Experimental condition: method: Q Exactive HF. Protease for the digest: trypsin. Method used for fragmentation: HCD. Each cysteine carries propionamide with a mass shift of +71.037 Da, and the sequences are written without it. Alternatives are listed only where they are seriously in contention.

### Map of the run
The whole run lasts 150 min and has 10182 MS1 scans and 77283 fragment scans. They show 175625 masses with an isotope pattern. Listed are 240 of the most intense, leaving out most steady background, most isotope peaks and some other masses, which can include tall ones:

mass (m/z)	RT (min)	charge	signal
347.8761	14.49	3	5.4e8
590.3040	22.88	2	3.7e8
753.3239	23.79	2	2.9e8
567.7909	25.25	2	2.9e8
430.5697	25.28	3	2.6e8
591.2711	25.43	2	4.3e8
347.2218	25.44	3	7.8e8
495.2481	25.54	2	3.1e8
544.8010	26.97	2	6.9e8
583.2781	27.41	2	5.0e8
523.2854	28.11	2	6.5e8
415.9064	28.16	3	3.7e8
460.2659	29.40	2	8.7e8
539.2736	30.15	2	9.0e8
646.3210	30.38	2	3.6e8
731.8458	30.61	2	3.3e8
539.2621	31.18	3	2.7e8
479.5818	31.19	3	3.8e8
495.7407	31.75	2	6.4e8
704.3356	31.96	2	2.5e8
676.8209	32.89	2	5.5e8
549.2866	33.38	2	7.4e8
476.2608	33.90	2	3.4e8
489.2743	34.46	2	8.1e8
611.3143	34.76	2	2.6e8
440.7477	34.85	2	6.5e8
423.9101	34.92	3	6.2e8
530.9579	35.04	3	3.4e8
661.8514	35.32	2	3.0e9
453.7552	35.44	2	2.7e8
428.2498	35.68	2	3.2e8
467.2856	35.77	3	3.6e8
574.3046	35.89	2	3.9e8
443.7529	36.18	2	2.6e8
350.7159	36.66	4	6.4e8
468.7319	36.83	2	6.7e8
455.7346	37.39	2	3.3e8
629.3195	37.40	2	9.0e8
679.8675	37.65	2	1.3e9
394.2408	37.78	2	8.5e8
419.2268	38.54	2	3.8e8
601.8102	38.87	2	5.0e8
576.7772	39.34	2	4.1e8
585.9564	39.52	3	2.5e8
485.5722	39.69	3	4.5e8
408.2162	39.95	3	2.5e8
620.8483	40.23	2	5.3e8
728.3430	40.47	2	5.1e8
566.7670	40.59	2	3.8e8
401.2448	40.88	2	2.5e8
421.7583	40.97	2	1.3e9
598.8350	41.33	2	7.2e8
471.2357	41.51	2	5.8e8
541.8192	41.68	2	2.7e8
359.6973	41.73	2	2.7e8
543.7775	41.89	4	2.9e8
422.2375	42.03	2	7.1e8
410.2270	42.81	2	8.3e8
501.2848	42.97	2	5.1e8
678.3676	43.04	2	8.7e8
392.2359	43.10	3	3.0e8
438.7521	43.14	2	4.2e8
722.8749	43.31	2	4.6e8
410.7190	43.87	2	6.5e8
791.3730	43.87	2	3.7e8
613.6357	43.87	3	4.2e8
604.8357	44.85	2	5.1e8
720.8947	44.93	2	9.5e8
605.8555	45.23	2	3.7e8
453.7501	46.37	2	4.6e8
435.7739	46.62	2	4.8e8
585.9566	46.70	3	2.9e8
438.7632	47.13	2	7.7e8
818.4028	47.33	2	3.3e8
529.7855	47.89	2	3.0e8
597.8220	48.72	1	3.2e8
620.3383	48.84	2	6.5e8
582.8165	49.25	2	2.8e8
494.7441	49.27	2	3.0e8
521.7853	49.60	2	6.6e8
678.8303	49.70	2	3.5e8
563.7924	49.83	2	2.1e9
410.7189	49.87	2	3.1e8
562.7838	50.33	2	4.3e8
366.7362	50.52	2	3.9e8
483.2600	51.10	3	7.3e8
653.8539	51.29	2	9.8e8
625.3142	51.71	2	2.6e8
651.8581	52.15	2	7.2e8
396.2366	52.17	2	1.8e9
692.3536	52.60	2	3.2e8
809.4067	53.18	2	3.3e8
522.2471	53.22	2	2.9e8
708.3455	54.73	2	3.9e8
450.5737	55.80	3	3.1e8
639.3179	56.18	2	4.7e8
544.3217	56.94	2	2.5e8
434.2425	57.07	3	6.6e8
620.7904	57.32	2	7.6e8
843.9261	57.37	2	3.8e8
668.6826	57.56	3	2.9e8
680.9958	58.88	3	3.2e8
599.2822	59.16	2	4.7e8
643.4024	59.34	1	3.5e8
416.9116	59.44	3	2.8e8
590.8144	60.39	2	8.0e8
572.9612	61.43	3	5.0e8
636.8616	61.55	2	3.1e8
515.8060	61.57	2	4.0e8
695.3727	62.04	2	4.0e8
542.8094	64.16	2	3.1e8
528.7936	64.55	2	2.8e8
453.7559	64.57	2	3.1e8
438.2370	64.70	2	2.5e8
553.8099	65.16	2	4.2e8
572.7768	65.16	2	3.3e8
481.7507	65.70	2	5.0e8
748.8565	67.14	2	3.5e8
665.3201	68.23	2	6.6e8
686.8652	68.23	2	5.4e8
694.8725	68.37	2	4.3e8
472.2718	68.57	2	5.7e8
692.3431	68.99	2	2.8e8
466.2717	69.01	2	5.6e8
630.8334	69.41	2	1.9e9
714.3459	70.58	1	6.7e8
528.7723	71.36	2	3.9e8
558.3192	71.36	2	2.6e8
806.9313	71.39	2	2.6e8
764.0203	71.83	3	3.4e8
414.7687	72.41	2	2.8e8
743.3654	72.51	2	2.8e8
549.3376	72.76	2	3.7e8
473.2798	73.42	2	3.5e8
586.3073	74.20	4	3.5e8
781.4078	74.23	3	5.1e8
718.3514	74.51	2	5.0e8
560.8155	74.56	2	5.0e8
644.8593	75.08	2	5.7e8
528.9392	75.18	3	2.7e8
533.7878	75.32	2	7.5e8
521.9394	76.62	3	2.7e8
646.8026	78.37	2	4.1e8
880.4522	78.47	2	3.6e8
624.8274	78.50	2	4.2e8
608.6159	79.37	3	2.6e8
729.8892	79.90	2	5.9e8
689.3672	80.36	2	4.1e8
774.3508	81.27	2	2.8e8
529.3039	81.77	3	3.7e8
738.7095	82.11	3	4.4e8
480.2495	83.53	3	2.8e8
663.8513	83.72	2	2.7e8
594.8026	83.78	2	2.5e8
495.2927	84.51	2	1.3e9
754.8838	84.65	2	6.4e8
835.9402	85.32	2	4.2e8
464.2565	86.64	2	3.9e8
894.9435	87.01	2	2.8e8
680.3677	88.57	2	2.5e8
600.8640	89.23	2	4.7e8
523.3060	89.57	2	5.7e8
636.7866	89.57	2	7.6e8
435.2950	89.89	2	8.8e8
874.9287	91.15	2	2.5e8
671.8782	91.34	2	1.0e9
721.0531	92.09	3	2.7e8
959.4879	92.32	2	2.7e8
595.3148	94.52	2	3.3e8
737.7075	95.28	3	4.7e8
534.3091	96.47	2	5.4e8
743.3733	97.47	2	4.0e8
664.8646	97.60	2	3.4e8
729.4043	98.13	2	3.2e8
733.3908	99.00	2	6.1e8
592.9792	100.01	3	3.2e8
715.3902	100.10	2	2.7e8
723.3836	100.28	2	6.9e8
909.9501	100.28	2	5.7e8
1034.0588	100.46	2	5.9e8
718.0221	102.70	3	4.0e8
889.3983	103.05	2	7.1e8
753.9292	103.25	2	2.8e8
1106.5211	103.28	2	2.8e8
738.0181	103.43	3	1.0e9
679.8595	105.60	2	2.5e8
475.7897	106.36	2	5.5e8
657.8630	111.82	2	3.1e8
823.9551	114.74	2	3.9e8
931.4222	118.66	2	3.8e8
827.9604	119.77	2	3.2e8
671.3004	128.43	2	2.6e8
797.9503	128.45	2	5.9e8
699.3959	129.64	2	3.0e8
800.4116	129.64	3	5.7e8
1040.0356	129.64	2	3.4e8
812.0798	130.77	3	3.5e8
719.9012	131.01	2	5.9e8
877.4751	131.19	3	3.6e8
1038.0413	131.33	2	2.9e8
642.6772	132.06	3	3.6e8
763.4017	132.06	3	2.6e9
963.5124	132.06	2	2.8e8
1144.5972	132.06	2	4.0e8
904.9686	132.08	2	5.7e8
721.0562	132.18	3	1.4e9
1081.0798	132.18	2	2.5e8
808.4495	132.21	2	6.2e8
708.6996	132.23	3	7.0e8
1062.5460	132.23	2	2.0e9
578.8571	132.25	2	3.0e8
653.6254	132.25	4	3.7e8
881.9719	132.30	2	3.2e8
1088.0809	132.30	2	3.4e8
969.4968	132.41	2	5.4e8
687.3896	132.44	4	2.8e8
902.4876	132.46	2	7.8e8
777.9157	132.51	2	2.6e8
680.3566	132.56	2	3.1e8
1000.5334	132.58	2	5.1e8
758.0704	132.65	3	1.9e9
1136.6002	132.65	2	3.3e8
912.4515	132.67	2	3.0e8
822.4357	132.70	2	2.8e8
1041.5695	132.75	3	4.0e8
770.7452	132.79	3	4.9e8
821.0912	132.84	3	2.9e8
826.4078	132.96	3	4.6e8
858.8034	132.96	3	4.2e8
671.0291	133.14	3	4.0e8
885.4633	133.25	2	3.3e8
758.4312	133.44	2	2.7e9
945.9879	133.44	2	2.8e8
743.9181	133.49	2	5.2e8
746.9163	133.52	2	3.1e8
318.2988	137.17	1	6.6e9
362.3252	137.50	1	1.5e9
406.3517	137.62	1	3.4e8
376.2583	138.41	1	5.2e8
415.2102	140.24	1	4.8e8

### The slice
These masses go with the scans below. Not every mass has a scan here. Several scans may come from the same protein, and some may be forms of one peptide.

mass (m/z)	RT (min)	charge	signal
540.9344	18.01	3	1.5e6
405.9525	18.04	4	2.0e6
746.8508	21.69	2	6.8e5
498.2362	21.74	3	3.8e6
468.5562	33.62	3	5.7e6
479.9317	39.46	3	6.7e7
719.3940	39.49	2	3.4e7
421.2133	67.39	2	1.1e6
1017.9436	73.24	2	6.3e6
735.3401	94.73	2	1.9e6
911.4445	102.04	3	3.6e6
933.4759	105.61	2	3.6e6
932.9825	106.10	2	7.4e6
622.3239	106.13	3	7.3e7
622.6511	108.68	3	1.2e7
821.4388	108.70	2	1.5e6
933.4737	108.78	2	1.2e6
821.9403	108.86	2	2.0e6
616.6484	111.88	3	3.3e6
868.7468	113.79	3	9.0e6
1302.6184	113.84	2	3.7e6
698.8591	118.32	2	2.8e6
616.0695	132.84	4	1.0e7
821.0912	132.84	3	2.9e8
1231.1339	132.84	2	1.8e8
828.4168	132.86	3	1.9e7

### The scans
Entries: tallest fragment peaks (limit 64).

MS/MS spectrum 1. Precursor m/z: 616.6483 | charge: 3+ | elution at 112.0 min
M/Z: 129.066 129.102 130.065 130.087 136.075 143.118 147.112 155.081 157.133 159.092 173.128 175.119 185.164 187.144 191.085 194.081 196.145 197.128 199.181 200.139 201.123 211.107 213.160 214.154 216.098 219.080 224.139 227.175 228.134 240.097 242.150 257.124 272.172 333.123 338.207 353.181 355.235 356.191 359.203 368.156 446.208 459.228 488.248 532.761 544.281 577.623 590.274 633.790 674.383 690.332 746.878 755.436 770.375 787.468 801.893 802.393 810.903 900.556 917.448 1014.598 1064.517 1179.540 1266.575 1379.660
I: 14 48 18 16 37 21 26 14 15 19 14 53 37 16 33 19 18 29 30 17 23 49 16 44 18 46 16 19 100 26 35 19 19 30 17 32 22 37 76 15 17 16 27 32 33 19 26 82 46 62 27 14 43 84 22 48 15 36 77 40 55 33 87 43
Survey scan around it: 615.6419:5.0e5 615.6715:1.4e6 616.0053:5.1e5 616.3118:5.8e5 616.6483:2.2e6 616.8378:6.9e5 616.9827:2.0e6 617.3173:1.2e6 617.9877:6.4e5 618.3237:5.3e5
Annotated peaks: {"175.119": "y1 +R", "359.203": "y3 +PS", "488.248": "y4 +E", "770.375": "y7 +N(-17.03)GK", "917.448": "y8 +F", "459.228": "y8^2", "1064.517": "y9 +F", "532.761": "y9^2", "1179.540": "y10 +D", "590.274": "y10^2", "1266.575": "y11 +S", "633.790": "y11^2", "1379.660": "y12 +L", "690.332": "y12^2", "746.878": "y13^2 +L", "810.903": "y14^2 +Q", "228.134": "b2 +VQ", "356.191": "b3 +Q", "801.893": "y14-H2O^2", "802.393": "y14-NH3^2", "211.107": "b2-NH3", "200.139": "a2", "173.128": "internal LS-CO", "199.181": "internal LL-CO", "201.123": "internal LS", "214.154": "internal QL-CO", "227.175": "internal LL", "242.150": "internal QL", "257.124": "internal QQ", "355.235": "internal QLL"}
First choice: VQQLLSDFFN(-17.03)GKEPSR [favoured]
From: Heat shock protein 70 (PANT1444_LOCUS8553, A0A7S0HIU1, Phaeocystis antarctica), if the peptide is right

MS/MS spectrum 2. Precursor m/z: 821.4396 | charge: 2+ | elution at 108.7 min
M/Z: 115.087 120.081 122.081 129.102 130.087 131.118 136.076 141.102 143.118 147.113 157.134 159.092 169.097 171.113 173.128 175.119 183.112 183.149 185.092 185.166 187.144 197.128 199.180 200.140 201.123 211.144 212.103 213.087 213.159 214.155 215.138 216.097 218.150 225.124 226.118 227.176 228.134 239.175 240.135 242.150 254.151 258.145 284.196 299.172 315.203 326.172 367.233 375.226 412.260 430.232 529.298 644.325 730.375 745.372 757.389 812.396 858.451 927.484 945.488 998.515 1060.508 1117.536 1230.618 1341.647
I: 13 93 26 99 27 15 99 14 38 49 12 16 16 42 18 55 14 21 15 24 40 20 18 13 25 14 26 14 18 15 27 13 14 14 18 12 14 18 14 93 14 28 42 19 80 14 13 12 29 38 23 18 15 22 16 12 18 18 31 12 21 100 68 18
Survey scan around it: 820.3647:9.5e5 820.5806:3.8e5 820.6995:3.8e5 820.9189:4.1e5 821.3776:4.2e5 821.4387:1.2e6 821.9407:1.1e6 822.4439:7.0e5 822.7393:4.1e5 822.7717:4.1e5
Annotated peaks: {"147.113": "y1 +K", "218.150": "y2 +A", "315.203": "y3 +P", "430.232": "y4 +D", "529.298": "y5 +V", "644.325": "y6 +D", "745.372": "y7 +T", "858.451": "y8 +L", "945.488": "y9 +S", "1060.508": "y10 +D", "1117.536": "y11 +G", "1230.618": "y12 +L", "171.113": "b2 +GI", "284.196": "b3 +I", "412.260": "b4 +Q", "129.102": "y1-H2O", "130.087": "y1-NH3", "200.140": "y2-H2O", "201.123": "y2-NH3", "927.484": "y9-H2O", "1341.647": "y13-NH3", "143.118": "a2", "299.172": "internal QLG"}
First choice: GIIQLGDSLTDVDPAK [secure]
From: 5'-nucleotidase (PANT1444_LOCUS5252, A0A7S0HEJ9, Phaeocystis antarctica)

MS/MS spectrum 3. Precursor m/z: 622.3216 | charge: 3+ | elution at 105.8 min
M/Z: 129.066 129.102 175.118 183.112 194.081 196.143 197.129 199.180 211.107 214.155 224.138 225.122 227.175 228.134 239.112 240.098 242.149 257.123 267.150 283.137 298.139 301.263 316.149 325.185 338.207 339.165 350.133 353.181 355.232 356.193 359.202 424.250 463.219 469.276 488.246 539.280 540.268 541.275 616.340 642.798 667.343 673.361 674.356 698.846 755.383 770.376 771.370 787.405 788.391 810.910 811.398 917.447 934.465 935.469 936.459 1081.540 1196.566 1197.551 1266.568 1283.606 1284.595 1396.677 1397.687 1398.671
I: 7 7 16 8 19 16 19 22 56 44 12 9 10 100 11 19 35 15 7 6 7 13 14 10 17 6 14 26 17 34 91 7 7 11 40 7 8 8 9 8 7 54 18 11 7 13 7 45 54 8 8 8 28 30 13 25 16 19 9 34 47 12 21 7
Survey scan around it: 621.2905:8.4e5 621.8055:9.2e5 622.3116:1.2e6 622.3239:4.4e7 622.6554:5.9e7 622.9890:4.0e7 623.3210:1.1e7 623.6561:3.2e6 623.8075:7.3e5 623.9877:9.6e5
Annotated peaks: {"175.118": "y1 +R", "359.202": "y3 +PS", "488.246": "y4 +E", "616.340": "y5 +K", "673.361": "y6 +G", "787.405": "y7 +N", "934.465": "y8 +F", "1081.540": "y9 +F", "541.275": "y9^2", "1196.566": "y10 +D", "1283.606": "y11 +S", "1396.677": "y12 +L", "698.846": "y12^2", "755.383": "y13^2 +L", "228.134": "b2 +VQ", "356.193": "b3 +Q", "469.276": "b4 +L", "770.376": "y7-NH3", "917.447": "y8-NH3", "1266.568": "y11-NH3", "810.910": "y14-NH3^2", "211.107": "b2-NH3", "339.165": "b3-NH3", "199.180": "internal LL-CO", "214.155": "internal QL-CO", "227.175": "internal LL", "242.149": "internal QL", "257.123": "internal QQ", "298.139": "internal LSD-H2O", "316.149": "internal LSD", "350.133": "internal SDF", "355.232": "internal QLL", "463.219": "internal LSDF", "935.469": "y8 M+1"}
First choice: VQQLLSDFFNGKEPSR [secure]
From: Heat shock protein 70 (PANT1444_LOCUS8553, A0A7S0HIU1, Phaeocystis antarctica)

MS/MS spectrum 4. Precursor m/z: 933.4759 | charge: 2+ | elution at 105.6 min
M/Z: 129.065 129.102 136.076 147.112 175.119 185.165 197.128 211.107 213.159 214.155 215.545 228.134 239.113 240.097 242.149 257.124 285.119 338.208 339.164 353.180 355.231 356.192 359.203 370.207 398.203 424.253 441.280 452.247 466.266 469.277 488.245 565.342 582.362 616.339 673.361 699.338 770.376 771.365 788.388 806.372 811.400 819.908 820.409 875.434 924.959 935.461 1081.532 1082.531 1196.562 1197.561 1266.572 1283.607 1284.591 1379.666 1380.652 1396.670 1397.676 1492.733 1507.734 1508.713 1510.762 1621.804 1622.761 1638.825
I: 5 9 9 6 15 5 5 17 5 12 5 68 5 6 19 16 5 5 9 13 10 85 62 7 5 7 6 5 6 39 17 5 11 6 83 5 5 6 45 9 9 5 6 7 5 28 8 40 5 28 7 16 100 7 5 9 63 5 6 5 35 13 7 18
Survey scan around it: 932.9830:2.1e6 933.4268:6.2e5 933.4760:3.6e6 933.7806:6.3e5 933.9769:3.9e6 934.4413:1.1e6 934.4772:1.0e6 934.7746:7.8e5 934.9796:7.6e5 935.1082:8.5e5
Against scan 3, this peptide measures about 0.99 Da heavier. Shared peaks include that scan's b2, b3, b4, y1, y3, y4, y5 and y6. Shifted by that mass: that scan's y7 to 788.388, y8 to 935.461, y9 to 1082.531, y10 to 1197.561, y11 to 1284.591.
Annotated peaks: {"175.119": "y1 +R", "359.203": "y3 +PS", "488.245": "y4 +E", "616.339": "y5 +K", "673.361": "y6 +G", "788.388": "y7 +N(+0.98)", "935.461": "y8 +F", "1082.531": "y9 +F", "1197.561": "y10 +D", "1284.591": "y11 +S", "1397.676": "y12 +L", "699.338": "y12^2", "1510.762": "y13 +L", "1638.825": "y14 +Q", "819.908": "y14^2", "228.134": "b2 +VQ", "356.192": "b3 +Q", "469.277": "b4 +L", "582.362": "b5 +L", "1507.734": "b13", "770.376": "y7-H2O", "771.365": "y7-NH3", "1266.572": "y11-H2O", "1379.666": "y12-H2O", "1380.652": "y12-NH3", "1492.733": "y13-H2O", "1621.804": "y14-NH3", "811.400": "y14-NH3^2", "875.434": "y15-NH3^2", "211.107": "b2-NH3", "339.164": "b3-NH3", "452.247": "b4-NH3", "565.342": "b5-NH3", "441.280": "a4", "924.959": "p-NH3^2", "214.155": "internal QL-CO", "242.149": "internal QL", "257.124": "internal QQ", "355.231": "internal QLL", "370.207": "internal QQL", "820.409": "y14^2 M+1"}
First choice: VQQLLSDFFN(+0.98)GKEPSR [secure]
From: Heat shock protein 70 (PANT1444_LOCUS8553, A0A7S0HIU1, Phaeocystis antarctica)

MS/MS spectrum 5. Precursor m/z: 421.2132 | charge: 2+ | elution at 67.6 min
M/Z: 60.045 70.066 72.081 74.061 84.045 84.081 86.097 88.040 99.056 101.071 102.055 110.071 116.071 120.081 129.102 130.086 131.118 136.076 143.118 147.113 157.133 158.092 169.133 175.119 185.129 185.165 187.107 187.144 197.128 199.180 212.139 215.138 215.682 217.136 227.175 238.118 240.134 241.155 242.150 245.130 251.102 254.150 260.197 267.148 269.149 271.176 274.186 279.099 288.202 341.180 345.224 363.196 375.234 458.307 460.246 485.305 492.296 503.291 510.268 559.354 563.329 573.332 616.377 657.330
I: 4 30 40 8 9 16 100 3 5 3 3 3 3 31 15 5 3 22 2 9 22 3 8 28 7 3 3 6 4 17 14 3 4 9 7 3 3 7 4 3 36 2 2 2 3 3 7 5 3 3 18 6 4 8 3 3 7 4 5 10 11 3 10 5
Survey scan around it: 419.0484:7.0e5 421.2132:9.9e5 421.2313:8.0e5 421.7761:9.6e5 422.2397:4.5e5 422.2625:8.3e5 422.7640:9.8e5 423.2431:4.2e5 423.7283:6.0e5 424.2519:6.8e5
Annotated peaks: {"175.119": "y1 +R", "288.202": "y2 +L", "492.296": "y4 +GF", "563.329": "y5 +A", "279.099": "b2 +DY", "158.092": "y1-NH3", "271.176": "y2-NH3", "88.040": "a1", "251.102": "a2", "86.097": "immonium L/I", "120.081": "immonium F", "136.076": "immonium Y"}
First choice: DYAGFLR [uncertain]
From: Uncharacterized protein (PANT1444_LOCUS9925, A0A7S0EL31, Phaeocystis antarctica), if the peptide is right

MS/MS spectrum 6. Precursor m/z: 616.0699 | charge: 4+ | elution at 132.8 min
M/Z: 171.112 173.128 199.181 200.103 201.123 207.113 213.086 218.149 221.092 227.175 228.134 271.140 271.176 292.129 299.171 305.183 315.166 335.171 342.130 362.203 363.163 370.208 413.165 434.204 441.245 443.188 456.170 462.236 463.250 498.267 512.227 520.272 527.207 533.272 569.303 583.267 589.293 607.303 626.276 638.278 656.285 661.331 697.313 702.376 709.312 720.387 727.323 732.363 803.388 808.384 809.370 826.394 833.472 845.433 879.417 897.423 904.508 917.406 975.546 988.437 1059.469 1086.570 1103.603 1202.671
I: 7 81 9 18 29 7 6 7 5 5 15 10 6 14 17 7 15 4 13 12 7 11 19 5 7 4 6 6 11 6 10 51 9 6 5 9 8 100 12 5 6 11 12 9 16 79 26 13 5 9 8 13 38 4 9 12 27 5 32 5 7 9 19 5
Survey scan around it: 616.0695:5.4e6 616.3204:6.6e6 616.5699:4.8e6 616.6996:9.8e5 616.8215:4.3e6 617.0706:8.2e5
Annotated peaks: {"218.149": "y2 +AK", "305.183": "y3 +S", "362.203": "y4 +G", "463.250": "y5 +T", "520.272": "y6 +G", "607.303": "y7 +S", "720.387": "y8 +L", "833.472": "y9 +I", "904.508": "y10 +A", "975.546": "y11 +A", "1103.603": "y12 +Q", "1202.671": "y13 +V", "201.123": "b2 +SI", "315.166": "b3 +N", "656.285": "b6 +PDE", "727.323": "b7 +A", "826.394": "b8 +V", "897.423": "b9 +A", "589.293": "y7-H2O", "702.376": "y8-H2O", "1086.570": "y12-NH3", "638.278": "b6-H2O", "709.312": "b7-H2O", "808.384": "b8-H2O", "809.370": "b8-NH3", "879.417": "b9-H2O", "173.128": "a2", "171.112": "internal AV", "199.181": "internal IL-CO", "200.103": "internal QA", "213.086": "internal PD", "221.092": "internal YG", "227.175": "internal IL", "228.134": "internal IN", "271.140": "internal QAA", "292.129": "internal AYG", "299.171": "internal AVQ", "342.130": "internal PDE", "363.163": "internal AYGA", "370.208": "internal AAVQ", "413.165": "internal PDEA", "456.170": "internal NPDE", "583.267": "internal PDEAVA"}
First choice: SINPDEAVAYGAAVQAAILSGTGSAK [secure]
From: Heat shock protein 70 (PANT1444_LOCUS8553, A0A7S0HIU1, Phaeocystis antarctica)

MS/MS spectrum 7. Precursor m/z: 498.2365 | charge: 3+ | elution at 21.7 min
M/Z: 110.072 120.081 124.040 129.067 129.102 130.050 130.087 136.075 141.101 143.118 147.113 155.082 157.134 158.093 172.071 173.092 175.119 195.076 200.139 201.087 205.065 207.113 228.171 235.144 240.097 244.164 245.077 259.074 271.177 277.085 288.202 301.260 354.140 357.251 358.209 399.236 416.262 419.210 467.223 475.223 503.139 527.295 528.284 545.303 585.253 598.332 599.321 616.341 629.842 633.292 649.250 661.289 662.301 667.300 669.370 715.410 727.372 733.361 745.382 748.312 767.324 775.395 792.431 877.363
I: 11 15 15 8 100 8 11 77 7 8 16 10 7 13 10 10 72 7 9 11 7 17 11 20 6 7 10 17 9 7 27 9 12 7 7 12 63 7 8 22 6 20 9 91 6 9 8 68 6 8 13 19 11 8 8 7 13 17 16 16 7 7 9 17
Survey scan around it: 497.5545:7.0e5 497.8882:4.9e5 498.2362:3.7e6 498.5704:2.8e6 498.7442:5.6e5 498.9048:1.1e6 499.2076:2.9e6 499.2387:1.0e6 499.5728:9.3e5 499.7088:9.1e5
Annotated peaks: {"175.119": "y1 +R", "288.202": "y2 +L", "416.262": "y3 +Q", "545.303": "y4 +E", "616.341": "y5 +A", "745.382": "y6 +E", "228.171": "b2 +VK", "633.292": "b5 +EM(+15.99)E", "748.312": "b6 +D", "877.363": "b7 +E", "158.093": "y1-NH3", "271.177": "y2-NH3", "399.236": "y3-NH3", "527.295": "y4-H2O", "598.332": "y5-H2O", "727.372": "y6-H2O", "173.092": "internal EA-CO", "201.087": "internal EA", "245.077": "internal ED", "259.074": "internal EM(+15.99)-H2O", "277.085": "internal EM(+15.99)"}
First choice: VKEM(+15.99)EDEAEQLR [probable]
From: RRM domain-containing protein (PANT1444_LOCUS18701, A0A7S0ND95, Phaeocystis antarctica)

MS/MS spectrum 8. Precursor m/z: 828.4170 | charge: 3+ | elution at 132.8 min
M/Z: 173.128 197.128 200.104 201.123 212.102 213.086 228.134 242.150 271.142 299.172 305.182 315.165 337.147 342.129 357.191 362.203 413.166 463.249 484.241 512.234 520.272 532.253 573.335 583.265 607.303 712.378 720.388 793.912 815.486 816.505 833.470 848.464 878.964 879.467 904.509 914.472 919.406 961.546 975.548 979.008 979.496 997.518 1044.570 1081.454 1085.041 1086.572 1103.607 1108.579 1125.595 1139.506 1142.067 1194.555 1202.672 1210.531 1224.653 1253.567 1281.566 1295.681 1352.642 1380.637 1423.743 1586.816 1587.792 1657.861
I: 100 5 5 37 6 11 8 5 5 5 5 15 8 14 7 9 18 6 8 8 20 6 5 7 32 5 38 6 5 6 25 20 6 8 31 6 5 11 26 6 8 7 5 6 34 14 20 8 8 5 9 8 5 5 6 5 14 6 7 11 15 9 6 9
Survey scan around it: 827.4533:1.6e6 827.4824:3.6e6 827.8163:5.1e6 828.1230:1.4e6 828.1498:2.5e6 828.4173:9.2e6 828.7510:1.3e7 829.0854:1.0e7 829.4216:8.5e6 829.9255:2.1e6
Annotated peaks: no assignments
First choice: not identified

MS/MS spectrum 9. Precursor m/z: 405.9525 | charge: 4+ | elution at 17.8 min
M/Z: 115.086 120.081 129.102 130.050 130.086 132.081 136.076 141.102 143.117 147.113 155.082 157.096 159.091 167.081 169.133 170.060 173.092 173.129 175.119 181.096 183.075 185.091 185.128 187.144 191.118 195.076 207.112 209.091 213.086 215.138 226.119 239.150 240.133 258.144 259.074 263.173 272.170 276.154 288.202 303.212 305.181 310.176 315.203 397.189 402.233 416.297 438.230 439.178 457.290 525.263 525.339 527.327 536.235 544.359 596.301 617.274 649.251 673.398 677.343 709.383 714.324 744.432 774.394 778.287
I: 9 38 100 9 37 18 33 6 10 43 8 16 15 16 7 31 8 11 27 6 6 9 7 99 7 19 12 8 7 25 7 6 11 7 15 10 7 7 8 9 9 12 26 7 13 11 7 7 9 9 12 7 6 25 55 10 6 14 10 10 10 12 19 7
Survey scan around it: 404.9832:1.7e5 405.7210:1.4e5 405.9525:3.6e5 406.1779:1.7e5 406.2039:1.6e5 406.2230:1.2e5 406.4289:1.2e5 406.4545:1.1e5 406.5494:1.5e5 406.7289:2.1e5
Compared with scan 7, this peptide measures about 128.09 Da heavier. Moved by the same mass: that scan's y1 to 303.212 (y2 here), y2 to 416.297 (y3 here), y3 to 544.359 (y4 here), y4 to 673.398 (y5 here), y5 to 744.432 (y6 here).
Annotated peaks: {"147.113": "y1 +K", "303.212": "y2 +R", "416.297": "y3 +L", "544.359": "y4 +Q", "673.398": "y5 +E", "744.432": "y6 +A", "439.178": "b7^2", "129.102": "y1-H2O", "130.086": "y1-NH3", "527.327": "y4-NH3"}
First choice: VKEM(+15.99)EDEAEQLRK [secure]
From: RRM domain-containing protein (PANT1444_LOCUS18701, A0A7S0ND95, Phaeocystis antarctica)

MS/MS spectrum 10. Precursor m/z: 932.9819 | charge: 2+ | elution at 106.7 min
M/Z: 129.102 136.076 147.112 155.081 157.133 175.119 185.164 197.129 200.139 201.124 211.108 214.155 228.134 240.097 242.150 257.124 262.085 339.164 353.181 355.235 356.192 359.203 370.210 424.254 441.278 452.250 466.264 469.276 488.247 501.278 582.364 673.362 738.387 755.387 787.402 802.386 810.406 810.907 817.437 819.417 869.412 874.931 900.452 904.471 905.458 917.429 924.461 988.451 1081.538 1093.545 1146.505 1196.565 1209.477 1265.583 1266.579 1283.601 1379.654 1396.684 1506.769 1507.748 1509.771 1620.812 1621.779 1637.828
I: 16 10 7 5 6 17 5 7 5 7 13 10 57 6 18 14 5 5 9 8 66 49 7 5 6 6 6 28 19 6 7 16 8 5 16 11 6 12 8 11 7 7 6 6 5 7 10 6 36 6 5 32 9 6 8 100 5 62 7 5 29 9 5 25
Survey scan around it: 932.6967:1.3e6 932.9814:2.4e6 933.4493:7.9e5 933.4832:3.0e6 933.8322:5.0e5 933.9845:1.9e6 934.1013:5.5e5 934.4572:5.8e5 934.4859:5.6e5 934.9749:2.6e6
Same neutral mass as scan 3, in a different charge state. Recurring here: scan 3's y4, y6, y7, y9, y10, y11, y12 and y13^2.
Annotated peaks: {"175.119": "y1 +R", "359.203": "y3 +PS", "488.247": "y4 +E", "673.362": "y6 +GK", "787.402": "y7 +N", "1081.538": "y9 +FF", "1196.565": "y10 +D", "1283.601": "y11 +S", "1396.684": "y12 +L", "1509.771": "y13 +L", "755.387": "y13^2", "1637.828": "y14 +Q", "819.417": "y14^2", "228.134": "b2 +VQ", "356.192": "b3 +Q", "469.276": "b4 +L", "582.364": "b5 +L", "1506.769": "b13", "1265.583": "y11-H2O", "1266.579": "y11-NH3", "1379.654": "y12-NH3", "1620.812": "y14-NH3", "810.406": "y14-H2O^2", "810.907": "y14-NH3^2", "874.931": "y15-NH3^2", "211.108": "b2-NH3", "339.164": "b3-NH3", "452.250": "b4-NH3", "200.139": "a2", "441.278": "a4", "924.461": "p-NH3^2", "201.124": "internal LS", "214.155": "internal QL-CO", "242.150": "internal QL", "257.124": "internal QQ", "355.235": "internal QLL", "370.210": "internal QQL"}
First choice: VQQLLSDFFNGKEPSR [secure]
From: Heat shock protein 70 (PANT1444_LOCUS8553, A0A7S0HIU1, Phaeocystis antarctica)

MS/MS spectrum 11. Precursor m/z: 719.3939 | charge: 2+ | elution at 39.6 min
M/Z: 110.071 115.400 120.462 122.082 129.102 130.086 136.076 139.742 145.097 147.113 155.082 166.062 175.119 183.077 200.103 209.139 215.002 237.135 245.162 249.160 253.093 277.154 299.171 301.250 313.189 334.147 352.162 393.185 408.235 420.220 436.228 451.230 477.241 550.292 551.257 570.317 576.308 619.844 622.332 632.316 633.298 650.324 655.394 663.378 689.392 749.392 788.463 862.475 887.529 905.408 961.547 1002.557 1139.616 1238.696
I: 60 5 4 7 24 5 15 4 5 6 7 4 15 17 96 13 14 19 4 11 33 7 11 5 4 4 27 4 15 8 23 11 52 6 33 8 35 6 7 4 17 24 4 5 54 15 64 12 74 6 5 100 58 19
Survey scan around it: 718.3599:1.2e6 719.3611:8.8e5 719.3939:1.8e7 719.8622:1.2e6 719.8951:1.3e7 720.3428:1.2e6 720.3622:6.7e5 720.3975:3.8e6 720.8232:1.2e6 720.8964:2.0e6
Annotated peaks: {"175.119": "y1 +R", "420.220": "y4 +GST", "477.241": "y5 +G", "576.308": "y6 +V", "689.392": "y7 +L", "788.463": "y8 +V", "887.529": "y9 +V", "1002.557": "y10 +D", "1139.616": "y11 +H", "570.317": "y11^2", "619.844": "y12^2 +V", "200.103": "b2 +AQ", "299.171": "b3 +V", "436.228": "b4 +H", "551.257": "b5 +D", "650.324": "b6 +V", "749.392": "b7 +V", "862.475": "b8 +L", "961.547": "b9 +V", "183.077": "b2-NH3", "632.316": "b6-H2O", "633.298": "b6-NH3", "408.235": "a4", "622.332": "a6", "209.139": "internal VH-CO", "237.135": "internal VH", "253.093": "internal HD", "352.162": "internal VHD", "451.230": "internal VHDV", "110.071": "immonium H"}
First choice: AQVHDVVLVGGSTR [secure]
From: Heat shock protein 70 (PANT1444_LOCUS8553, A0A7S0HIU1, Phaeocystis antarctica)

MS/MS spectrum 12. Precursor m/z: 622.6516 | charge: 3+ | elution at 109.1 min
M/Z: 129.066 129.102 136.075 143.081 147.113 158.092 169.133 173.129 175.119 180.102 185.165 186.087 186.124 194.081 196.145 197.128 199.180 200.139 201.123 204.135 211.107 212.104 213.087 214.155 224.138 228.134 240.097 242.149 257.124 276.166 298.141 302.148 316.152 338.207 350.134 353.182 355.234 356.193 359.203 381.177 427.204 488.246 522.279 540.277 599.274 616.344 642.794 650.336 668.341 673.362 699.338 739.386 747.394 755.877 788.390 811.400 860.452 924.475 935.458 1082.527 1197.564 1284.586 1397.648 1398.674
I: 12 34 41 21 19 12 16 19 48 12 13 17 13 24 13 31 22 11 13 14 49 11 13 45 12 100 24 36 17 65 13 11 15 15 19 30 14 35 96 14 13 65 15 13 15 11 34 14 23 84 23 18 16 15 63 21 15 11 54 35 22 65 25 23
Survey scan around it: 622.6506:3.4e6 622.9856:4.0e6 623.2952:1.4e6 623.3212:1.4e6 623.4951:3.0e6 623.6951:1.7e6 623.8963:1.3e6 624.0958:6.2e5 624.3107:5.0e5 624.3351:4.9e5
Same neutral mass as scan 4, in a different charge state, but 4 min later. Recurring here: scan 4's y4, y5, y6, y7, y8, y9, y11 and y12^2.
Annotated peaks: {"175.119": "y1 +R", "359.203": "y3 +PS", "488.246": "y4 +E", "616.344": "y5 +K", "673.362": "y6 +G", "788.390": "y7 +N(+0.98)", "935.458": "y8 +F", "1082.527": "y9 +F", "599.274": "y10^2 +D", "1284.586": "y11 +S", "642.794": "y11^2", "699.338": "y12^2 +L", "755.877": "y13^2 +L", "228.134": "b2 +VQ", "356.193": "b3 +Q", "158.092": "y1-NH3", "811.400": "y14-NH3^2", "211.107": "b2-NH3", "200.139": "a2", "173.129": "internal LS-CO", "186.124": "internal GK", "201.123": "internal LS", "214.155": "internal QL-CO", "242.149": "internal QL", "257.124": "internal QQ", "298.141": "internal LSD-H2O", "316.152": "internal LSD", "350.134": "internal SDF", "355.234": "internal QLL"}
First choice: VQQLLSDFFN(+0.98)GKEPSR [secure]
From: Heat shock protein 70 (PANT1444_LOCUS8553, A0A7S0HIU1, Phaeocystis antarctica)

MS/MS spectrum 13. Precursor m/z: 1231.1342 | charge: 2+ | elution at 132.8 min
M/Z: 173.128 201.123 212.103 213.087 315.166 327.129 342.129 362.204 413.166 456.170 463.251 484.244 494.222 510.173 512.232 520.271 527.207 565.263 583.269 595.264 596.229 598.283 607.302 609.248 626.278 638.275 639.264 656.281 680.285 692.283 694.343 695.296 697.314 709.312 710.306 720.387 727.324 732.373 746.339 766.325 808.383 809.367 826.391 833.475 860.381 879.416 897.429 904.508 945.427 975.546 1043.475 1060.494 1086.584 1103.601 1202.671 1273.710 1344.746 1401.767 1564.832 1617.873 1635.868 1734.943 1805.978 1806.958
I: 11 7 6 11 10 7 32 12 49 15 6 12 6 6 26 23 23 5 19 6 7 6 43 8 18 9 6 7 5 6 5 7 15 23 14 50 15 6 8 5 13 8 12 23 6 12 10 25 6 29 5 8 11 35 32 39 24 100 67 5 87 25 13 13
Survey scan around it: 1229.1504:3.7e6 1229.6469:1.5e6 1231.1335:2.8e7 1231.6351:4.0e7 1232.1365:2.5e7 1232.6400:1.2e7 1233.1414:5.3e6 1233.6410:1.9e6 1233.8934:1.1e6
The same neutral mass as scan 6, at another charge and at about the same time. Shared peaks include scan 6's y6, y7, y8, y9, y10, y11, y12 and y13.
Annotated peaks: {"362.204": "y4", "463.251": "y5 +T", "520.271": "y6 +G", "607.302": "y7 +S", "720.387": "y8 +L", "833.475": "y9 +I", "904.508": "y10 +A", "975.546": "y11 +A", "1103.601": "y12 +Q", "1202.671": "y13 +V", "1273.710": "y14 +A", "1344.746": "y15 +A", "1401.767": "y16 +G", "1564.832": "y17 +Y", "1635.868": "y18 +A", "1734.943": "y19 +V", "1805.978": "y20 +A", "201.123": "b2 +SI", "315.166": "b3 +N", "656.281": "b6 +PDE", "727.324": "b7 +A", "826.391": "b8 +V", "897.429": "b9 +A", "1060.494": "b10 +Y", "1086.584": "y12-NH3", "638.275": "b6-H2O", "639.264": "b6-NH3", "709.312": "b7-H2O", "808.383": "b8-H2O", "809.367": "b8-NH3", "879.416": "b9-H2O", "1043.475": "b10-NH3", "173.128": "a2", "212.103": "internal NP", "213.087": "internal PD", "327.129": "internal NPD", "342.129": "internal PDE", "413.166": "internal PDEA", "456.170": "internal NPDE", "512.232": "internal PDEAV", "583.269": "internal PDEAVA"}
First choice: SINPDEAVAYGAAVQAAILSGTGSAK [secure]
From: Heat shock protein 70 (PANT1444_LOCUS8553, A0A7S0HIU1, Phaeocystis antarctica)

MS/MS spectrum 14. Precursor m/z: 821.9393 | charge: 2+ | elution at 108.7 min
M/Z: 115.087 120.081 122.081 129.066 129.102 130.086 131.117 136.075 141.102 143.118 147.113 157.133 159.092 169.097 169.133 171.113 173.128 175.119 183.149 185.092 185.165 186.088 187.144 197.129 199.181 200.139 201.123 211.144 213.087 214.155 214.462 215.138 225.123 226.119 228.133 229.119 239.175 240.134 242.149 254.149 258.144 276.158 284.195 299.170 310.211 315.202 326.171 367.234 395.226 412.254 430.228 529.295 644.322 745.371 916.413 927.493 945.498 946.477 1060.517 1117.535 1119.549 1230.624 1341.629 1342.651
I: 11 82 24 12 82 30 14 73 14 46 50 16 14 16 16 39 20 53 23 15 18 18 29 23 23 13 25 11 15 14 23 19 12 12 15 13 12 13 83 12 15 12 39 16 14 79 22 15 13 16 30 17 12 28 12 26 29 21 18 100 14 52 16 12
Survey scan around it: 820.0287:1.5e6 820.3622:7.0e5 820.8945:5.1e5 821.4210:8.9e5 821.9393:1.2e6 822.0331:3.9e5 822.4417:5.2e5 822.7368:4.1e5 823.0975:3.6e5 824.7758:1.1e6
Annotated peaks: {"147.113": "y1 +K", "315.202": "y3 +PA", "430.228": "y4 +D", "529.295": "y5 +V", "644.322": "y6 +D", "745.371": "y7 +T", "1060.517": "y10 +DSL", "1117.535": "y11 +G", "1230.624": "y12 +L", "171.113": "b2 +GI", "284.195": "b3 +I", "412.254": "b4 +Q", "129.102": "y1-H2O", "130.086": "y1-NH3", "200.139": "y2-H2O", "201.123": "y2-NH3", "395.226": "b4-NH3", "143.118": "a2", "299.170": "internal QLG"}
First choice: GIIQLGDSLTDVDPAK picked at isotope +1 [secure]
From: 5'-nucleotidase (PANT1444_LOCUS5252, A0A7S0HEJ9, Phaeocystis antarctica)

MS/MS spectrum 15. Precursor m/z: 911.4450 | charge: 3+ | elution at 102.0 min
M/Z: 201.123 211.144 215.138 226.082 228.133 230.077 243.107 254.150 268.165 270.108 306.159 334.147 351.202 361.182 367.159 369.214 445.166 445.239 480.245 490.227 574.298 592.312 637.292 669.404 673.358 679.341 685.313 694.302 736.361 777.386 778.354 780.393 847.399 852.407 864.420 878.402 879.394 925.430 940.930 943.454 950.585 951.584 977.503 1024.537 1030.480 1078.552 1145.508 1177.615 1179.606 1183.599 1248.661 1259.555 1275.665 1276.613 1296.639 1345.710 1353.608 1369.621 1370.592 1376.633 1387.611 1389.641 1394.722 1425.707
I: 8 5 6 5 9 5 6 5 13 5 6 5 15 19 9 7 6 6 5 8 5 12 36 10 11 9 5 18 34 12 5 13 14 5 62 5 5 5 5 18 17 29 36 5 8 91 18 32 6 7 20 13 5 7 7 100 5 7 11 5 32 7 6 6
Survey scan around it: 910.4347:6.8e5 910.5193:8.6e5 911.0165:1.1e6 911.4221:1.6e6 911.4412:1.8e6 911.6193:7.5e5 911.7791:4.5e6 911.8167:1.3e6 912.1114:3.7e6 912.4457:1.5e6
Annotated peaks: {"361.182": "y3 +GER", "490.227": "y4 +E", "637.292": "y5 +F", "736.361": "y6 +V", "864.420": "y7 +Q", "977.503": "y8 +I", "1078.552": "y9 +T", "1177.615": "y10 +V", "1248.661": "y11 +A", "1345.710": "y12 +P", "673.358": "y12^2", "445.239": "b4", "592.312": "b5 +F", "679.341": "b6 +S", "780.393": "b7 +T", "943.454": "b8 +Y", "1030.480": "b9 +S", "1145.508": "b10 +D", "1259.555": "b11 +N", "1387.611": "b12 +Q", "694.302": "b12^2", "778.354": "b14^2 +PA", "878.402": "b16^2 +VT", "847.399": "y7-NH3", "480.245": "y8-H2O^2", "574.298": "b5-H2O", "925.430": "b8-H2O", "1370.592": "b12-NH3", "201.123": "internal VT", "215.138": "internal TI", "228.133": "internal QV", "230.077": "internal DN", "243.107": "internal NQ", "268.165": "internal PAV", "369.214": "internal PAVT", "445.166": "internal SDNQ"}
First choice: KSQTFSTYSDNQPAVTIQVFEGER [secure]
From: Heat shock protein 70 (PANT1444_LOCUS8553, A0A7S0HIU1, Phaeocystis antarctica)

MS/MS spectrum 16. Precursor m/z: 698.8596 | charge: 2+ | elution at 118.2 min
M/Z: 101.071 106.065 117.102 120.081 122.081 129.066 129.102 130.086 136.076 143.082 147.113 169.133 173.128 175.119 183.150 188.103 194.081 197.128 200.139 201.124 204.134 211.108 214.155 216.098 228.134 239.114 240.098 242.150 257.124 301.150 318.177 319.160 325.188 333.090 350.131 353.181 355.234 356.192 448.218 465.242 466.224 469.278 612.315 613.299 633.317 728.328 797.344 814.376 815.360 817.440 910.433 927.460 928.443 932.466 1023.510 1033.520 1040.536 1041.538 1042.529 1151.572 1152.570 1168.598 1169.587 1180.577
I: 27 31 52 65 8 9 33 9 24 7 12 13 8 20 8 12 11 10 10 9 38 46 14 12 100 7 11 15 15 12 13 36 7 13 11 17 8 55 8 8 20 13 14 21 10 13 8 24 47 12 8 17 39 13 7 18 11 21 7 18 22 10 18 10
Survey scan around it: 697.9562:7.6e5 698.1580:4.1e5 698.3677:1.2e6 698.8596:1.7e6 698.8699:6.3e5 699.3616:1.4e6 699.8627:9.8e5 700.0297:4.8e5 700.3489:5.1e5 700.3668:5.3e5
Compared with scan 12, this peptide measures about 469.23 Da lighter. Shared peaks include that scan's b2 and b3. Moved by the same mass: scan 12's y5 to 147.113 (y1 here), y6 to 204.134 (y2 here), y7 to 319.160 (y3 here), y8 to 466.224 (y4 here), y9 to 613.299 (y5 here).
Annotated peaks: {"147.113": "y1 +K", "204.134": "y2 +G", "319.160": "y3 +N(+0.98)", "466.224": "y4 +F", "613.299": "y5 +F", "728.328": "y6 +D", "815.360": "y7 +S", "928.443": "y8 +L", "1041.538": "y9 +L", "1169.587": "y10 +Q", "228.134": "b2 +VQ", "356.192": "b3 +Q", "469.278": "b4 +L", "129.102": "y1-H2O", "130.086": "y1-NH3", "301.150": "y3-H2O", "448.218": "y4-H2O", "797.344": "y7-H2O", "910.433": "y8-H2O", "1023.510": "y9-H2O", "1151.572": "y10-H2O", "1152.570": "y10-NH3", "211.108": "b2-NH3", "200.139": "a2", "173.128": "internal LS-CO", "201.124": "internal LS", "214.155": "internal QL-CO", "242.150": "internal QL", "257.124": "internal QQ", "355.234": "internal QLL", "101.071": "immonium Q", "120.081": "immonium F"}
First choice: VQQLLSDFFN(+0.98)GK [probable]
From: Heat shock protein 70 (PANT1444_LOCUS8553, A0A7S0HIU1, Phaeocystis antarctica)

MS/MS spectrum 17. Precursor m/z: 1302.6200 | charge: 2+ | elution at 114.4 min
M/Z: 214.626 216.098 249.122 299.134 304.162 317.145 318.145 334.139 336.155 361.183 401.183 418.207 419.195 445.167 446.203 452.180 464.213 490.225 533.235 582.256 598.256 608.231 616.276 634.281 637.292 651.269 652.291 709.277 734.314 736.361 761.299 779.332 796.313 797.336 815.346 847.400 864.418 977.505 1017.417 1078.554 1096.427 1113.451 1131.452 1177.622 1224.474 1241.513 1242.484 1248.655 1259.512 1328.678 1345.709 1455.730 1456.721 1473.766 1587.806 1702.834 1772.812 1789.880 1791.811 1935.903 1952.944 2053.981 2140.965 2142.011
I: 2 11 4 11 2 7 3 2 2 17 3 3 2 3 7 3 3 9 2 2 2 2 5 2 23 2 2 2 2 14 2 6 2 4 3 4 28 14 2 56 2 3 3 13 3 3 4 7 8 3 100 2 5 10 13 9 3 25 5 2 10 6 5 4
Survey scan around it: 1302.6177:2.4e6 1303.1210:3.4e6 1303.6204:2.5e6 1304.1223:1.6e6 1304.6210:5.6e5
Compared with scan 15, this peptide measures about 128.09 Da lighter. Shared peaks include scan 15's y5, y6, y7, y8, y9, y10, y11 and y12. Shifted by that mass: scan 15's b4 to 317.145 (b3 here), b5 to 464.213 (b4 here), b7 to 652.291 (b6 here), b10 to 1017.417 (b9 here), b11 to 1131.452 (b10 here).
Annotated peaks: {"304.162": "y2 +ER", "361.183": "y3 +G", "490.225": "y4 +E", "637.292": "y5 +F", "736.361": "y6 +V", "864.418": "y7 +Q", "977.505": "y8 +I", "1078.554": "y9 +T", "1177.622": "y10 +V", "1248.655": "y11 +A", "1345.709": "y12 +P", "1473.766": "y13 +Q", "1587.806": "y14 +N", "1702.834": "y15 +D", "1789.880": "y16 +S", "1952.944": "y17 +Y", "2053.981": "y18 +T", "216.098": "b2 +SQ", "317.145": "b3 +T", "464.213": "b4 +F", "652.291": "b6 +ST", "815.346": "b7 +Y", "1017.417": "b9 +SD", "1131.452": "b10 +N", "1259.512": "b11 +Q", "847.400": "y7-NH3", "1328.678": "y12-NH3", "1935.903": "y17-NH3", "299.134": "b3-H2O", "446.203": "b4-H2O", "533.235": "b5-H2O", "634.281": "b6-H2O", "797.336": "b7-H2O", "1113.451": "b10-H2O", "1241.513": "b11-H2O", "1242.484": "b11-NH3", "249.122": "internal TF", "318.145": "internal TFS-H2O", "334.139": "internal FEG", "336.155": "internal TFS", "445.167": "internal SDNQ"}
First choice: SQTFSTYSDNQPAVTIQVFEGER [secure]
From: Heat shock protein 70 (PANT1444_LOCUS8553, A0A7S0HIU1, Phaeocystis antarctica)

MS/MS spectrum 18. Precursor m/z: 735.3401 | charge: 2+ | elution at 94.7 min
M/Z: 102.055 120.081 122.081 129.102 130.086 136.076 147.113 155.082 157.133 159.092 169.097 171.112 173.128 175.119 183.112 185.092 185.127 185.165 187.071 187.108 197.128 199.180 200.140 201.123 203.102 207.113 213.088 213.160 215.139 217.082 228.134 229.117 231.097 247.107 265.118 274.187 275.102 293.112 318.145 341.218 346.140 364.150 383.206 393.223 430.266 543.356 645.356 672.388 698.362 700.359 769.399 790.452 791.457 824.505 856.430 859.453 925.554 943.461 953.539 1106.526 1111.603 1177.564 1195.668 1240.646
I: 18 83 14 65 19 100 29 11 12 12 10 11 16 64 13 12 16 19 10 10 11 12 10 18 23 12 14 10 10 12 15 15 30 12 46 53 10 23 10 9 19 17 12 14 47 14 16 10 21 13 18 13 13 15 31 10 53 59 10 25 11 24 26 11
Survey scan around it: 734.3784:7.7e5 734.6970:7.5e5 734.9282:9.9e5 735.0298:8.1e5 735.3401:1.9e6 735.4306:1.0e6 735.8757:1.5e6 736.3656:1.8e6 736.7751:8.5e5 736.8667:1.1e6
Annotated peaks: {"175.119": "y1 +R", "393.223": "y3 +FA", "698.362": "y6 +SAF", "769.399": "y7 +A", "856.430": "y8 +S", "943.461": "y9 +S", "1106.526": "y10 +Y", "1177.564": "y11 +A", "293.112": "b2 +EY", "364.150": "b3 +A", "275.102": "b2-H2O", "346.140": "b3-H2O", "102.055": "a1", "265.118": "a2", "120.081": "immonium F", "136.076": "immonium Y"}
First choice: EYAYSSASAFFAR [secure]
From: 5'-nucleotidase (PANT1444_LOCUS5252, A0A7S0HEJ9, Phaeocystis antarctica)

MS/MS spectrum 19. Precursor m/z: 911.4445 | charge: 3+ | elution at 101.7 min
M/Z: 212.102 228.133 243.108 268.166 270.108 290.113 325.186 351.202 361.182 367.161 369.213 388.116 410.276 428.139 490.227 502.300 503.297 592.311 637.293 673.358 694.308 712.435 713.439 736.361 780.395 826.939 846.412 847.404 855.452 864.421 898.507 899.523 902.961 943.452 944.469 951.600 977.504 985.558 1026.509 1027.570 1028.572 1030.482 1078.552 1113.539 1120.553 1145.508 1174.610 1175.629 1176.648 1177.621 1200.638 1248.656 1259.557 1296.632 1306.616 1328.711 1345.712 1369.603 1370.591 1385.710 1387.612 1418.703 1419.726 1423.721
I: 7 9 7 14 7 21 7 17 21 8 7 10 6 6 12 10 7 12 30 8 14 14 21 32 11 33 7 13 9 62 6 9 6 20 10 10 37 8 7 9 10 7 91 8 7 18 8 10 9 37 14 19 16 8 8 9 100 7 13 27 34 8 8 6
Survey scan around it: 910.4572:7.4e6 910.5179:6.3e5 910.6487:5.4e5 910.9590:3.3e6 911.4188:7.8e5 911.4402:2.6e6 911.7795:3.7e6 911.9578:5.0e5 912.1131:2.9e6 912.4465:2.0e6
Same precursor as scan 15 and at about the same time. The peaks in common include scan 15's y6, y7, y8, y9, y10, y11, y12 and y12^2.
Annotated peaks: {"361.182": "y3 +GER", "490.227": "y4 +E", "637.293": "y5 +F", "736.361": "y6 +V", "864.421": "y7 +Q", "977.504": "y8 +I", "1078.552": "y9 +T", "1177.621": "y10 +V", "1248.656": "y11 +A", "1345.712": "y12 +P", "673.358": "y12^2", "592.311": "b5", "780.395": "b7 +ST", "943.452": "b8 +Y", "1030.482": "b9 +S", "1145.508": "b10 +D", "1259.557": "b11 +N", "1387.612": "b12 +Q", "694.308": "b12^2", "846.412": "y7-H2O", "1369.603": "b12-H2O", "1370.591": "b12-NH3", "1113.539": "b20-NH3^2", "228.133": "internal QV", "243.108": "internal NQ", "268.166": "internal PAV", "369.213": "internal PAVT"}
First choice: KSQTFSTYSDNQPAVTIQVFEGER [secure]
From: Heat shock protein 70 (PANT1444_LOCUS8553, A0A7S0HIU1, Phaeocystis antarctica)

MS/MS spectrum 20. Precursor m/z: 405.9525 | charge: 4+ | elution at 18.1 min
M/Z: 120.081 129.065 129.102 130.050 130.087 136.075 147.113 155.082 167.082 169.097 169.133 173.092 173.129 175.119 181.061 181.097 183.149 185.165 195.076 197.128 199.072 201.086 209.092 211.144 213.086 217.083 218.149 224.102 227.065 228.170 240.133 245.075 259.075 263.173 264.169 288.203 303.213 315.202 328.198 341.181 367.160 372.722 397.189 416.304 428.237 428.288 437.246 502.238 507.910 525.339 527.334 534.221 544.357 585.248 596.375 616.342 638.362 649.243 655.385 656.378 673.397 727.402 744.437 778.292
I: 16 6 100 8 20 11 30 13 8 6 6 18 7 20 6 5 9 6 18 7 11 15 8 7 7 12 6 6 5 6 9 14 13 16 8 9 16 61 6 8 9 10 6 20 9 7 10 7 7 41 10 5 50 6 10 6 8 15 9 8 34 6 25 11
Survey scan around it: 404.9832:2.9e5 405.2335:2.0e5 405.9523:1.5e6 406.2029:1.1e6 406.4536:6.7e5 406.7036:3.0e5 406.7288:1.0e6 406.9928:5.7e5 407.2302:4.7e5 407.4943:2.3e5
Same precursor as scan 9 and at about the same time. The peaks in common include that scan's y1, y2, y4, y5 and y6.
Annotated peaks: {"147.113": "y1 +K", "303.213": "y2 +R", "544.357": "y4 +QL", "673.397": "y5 +E", "744.437": "y6 +A", "372.722": "y6^2", "437.246": "y7^2 +E", "507.910": "y12^3", "228.170": "b2 +VK", "129.102": "y1-H2O", "130.087": "y1-NH3", "527.334": "y4-NH3", "264.169": "y4-NH3^2", "655.385": "y5-H2O", "656.378": "y5-NH3", "328.198": "y5-H2O^2", "727.402": "y6-NH3", "428.237": "y7-H2O^2", "211.144": "b2-NH3", "534.221": "internal KEM(+15.99)E"}
First choice: VKEM(+15.99)EDEAEQLRK [secure]
From: RRM domain-containing protein (PANT1444_LOCUS18701, A0A7S0ND95, Phaeocystis antarctica)

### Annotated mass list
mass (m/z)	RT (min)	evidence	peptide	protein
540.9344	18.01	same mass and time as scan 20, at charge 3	VKEM(+15.99)EDEAEQLRK	RRM domain-containing protein (A0A7S0ND95)
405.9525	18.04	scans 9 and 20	VKEM(+15.99)EDEAEQLRK	RRM domain-containing protein (A0A7S0ND95)
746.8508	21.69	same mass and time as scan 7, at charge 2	VKEM(+15.99)EDEAEQLR	RRM domain-containing protein (A0A7S0ND95)
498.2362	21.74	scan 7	VKEM(+15.99)EDEAEQLR	RRM domain-containing protein (A0A7S0ND95)
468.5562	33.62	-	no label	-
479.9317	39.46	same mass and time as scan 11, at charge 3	AQVHDVVLVGGSTR	Heat shock protein 70 (A0A7S0HIU1)
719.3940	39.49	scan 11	AQVHDVVLVGGSTR	Heat shock protein 70 (A0A7S0HIU1)
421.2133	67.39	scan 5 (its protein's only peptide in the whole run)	DYAGFLR (only a guess)	Uncharacterized protein (A0A7S0EL31), if the peptide is right (rests on one peptide)
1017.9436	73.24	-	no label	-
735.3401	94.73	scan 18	EYAYSSASAFFAR	5'-nucleotidase (A0A7S0HEJ9)
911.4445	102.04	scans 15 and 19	KSQTFSTYSDNQPAVTIQVFEGER	Heat shock protein 70 (A0A7S0HIU1)
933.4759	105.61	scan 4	VQQLLSDFFN(+0.98)GKEPSR	Heat shock protein 70 (A0A7S0HIU1)
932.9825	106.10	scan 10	VQQLLSDFFNGKEPSR	Heat shock protein 70 (A0A7S0HIU1)
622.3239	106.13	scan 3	VQQLLSDFFNGKEPSR	Heat shock protein 70 (A0A7S0HIU1)
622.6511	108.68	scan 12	VQQLLSDFFN(+0.98)GKEPSR	Heat shock protein 70 (A0A7S0HIU1)
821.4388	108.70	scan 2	GIIQLGDSLTDVDPAK	5'-nucleotidase (A0A7S0HEJ9)
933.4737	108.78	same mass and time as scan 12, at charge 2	VQQLLSDFFN(+0.98)GKEPSR	Heat shock protein 70 (A0A7S0HIU1)
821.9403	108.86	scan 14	GIIQLGDSLTDVDPAK picked at isotope +1	5'-nucleotidase (A0A7S0HEJ9)
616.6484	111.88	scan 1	VQQLLSDFFN(-17.03)GKEPSR (uncertain)	Heat shock protein 70 (A0A7S0HIU1), if the peptide is right
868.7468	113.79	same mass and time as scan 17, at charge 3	SQTFSTYSDNQPAVTIQVFEGER	Heat shock protein 70 (A0A7S0HIU1)
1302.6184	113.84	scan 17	SQTFSTYSDNQPAVTIQVFEGER	Heat shock protein 70 (A0A7S0HIU1)
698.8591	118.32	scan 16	VQQLLSDFFN(+0.98)GK	Heat shock protein 70 (A0A7S0HIU1)
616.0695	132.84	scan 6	SINPDEAVAYGAAVQAAILSGTGSAK	Heat shock protein 70 (A0A7S0HIU1)
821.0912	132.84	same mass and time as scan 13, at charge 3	SINPDEAVAYGAAVQAAILSGTGSAK	Heat shock protein 70 (A0A7S0HIU1)
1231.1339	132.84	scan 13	SINPDEAVAYGAAVQAAILSGTGSAK	Heat shock protein 70 (A0A7S0HIU1)
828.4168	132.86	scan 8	no label	-

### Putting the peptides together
- Scans 2, 14 and 18: 2 peptides of 5'-nucleotidase (PANT1444_LOCUS5252, A0A7S0HEJ9, Phaeocystis antarctica). These scans cover residues 229-241 and 247-262 of its 348 residues.
- Scans 3, 4, 6, 10, 11, 12, 13, 15, 16, 17 and 19: 6 peptides of Heat shock protein 70 (PANT1444_LOCUS8553, A0A7S0HIU1, Phaeocystis antarctica). These scans cover residues 46-59, 63-104 and 141-164 of its 223 residues. Scan 1 may belong here too.
- Scans 7, 9 and 20: 2 peptides of RRM domain-containing protein (PANT1444_LOCUS18701, A0A7S0ND95, Phaeocystis antarctica). These scans cover residues 35-47 of its 170 residues.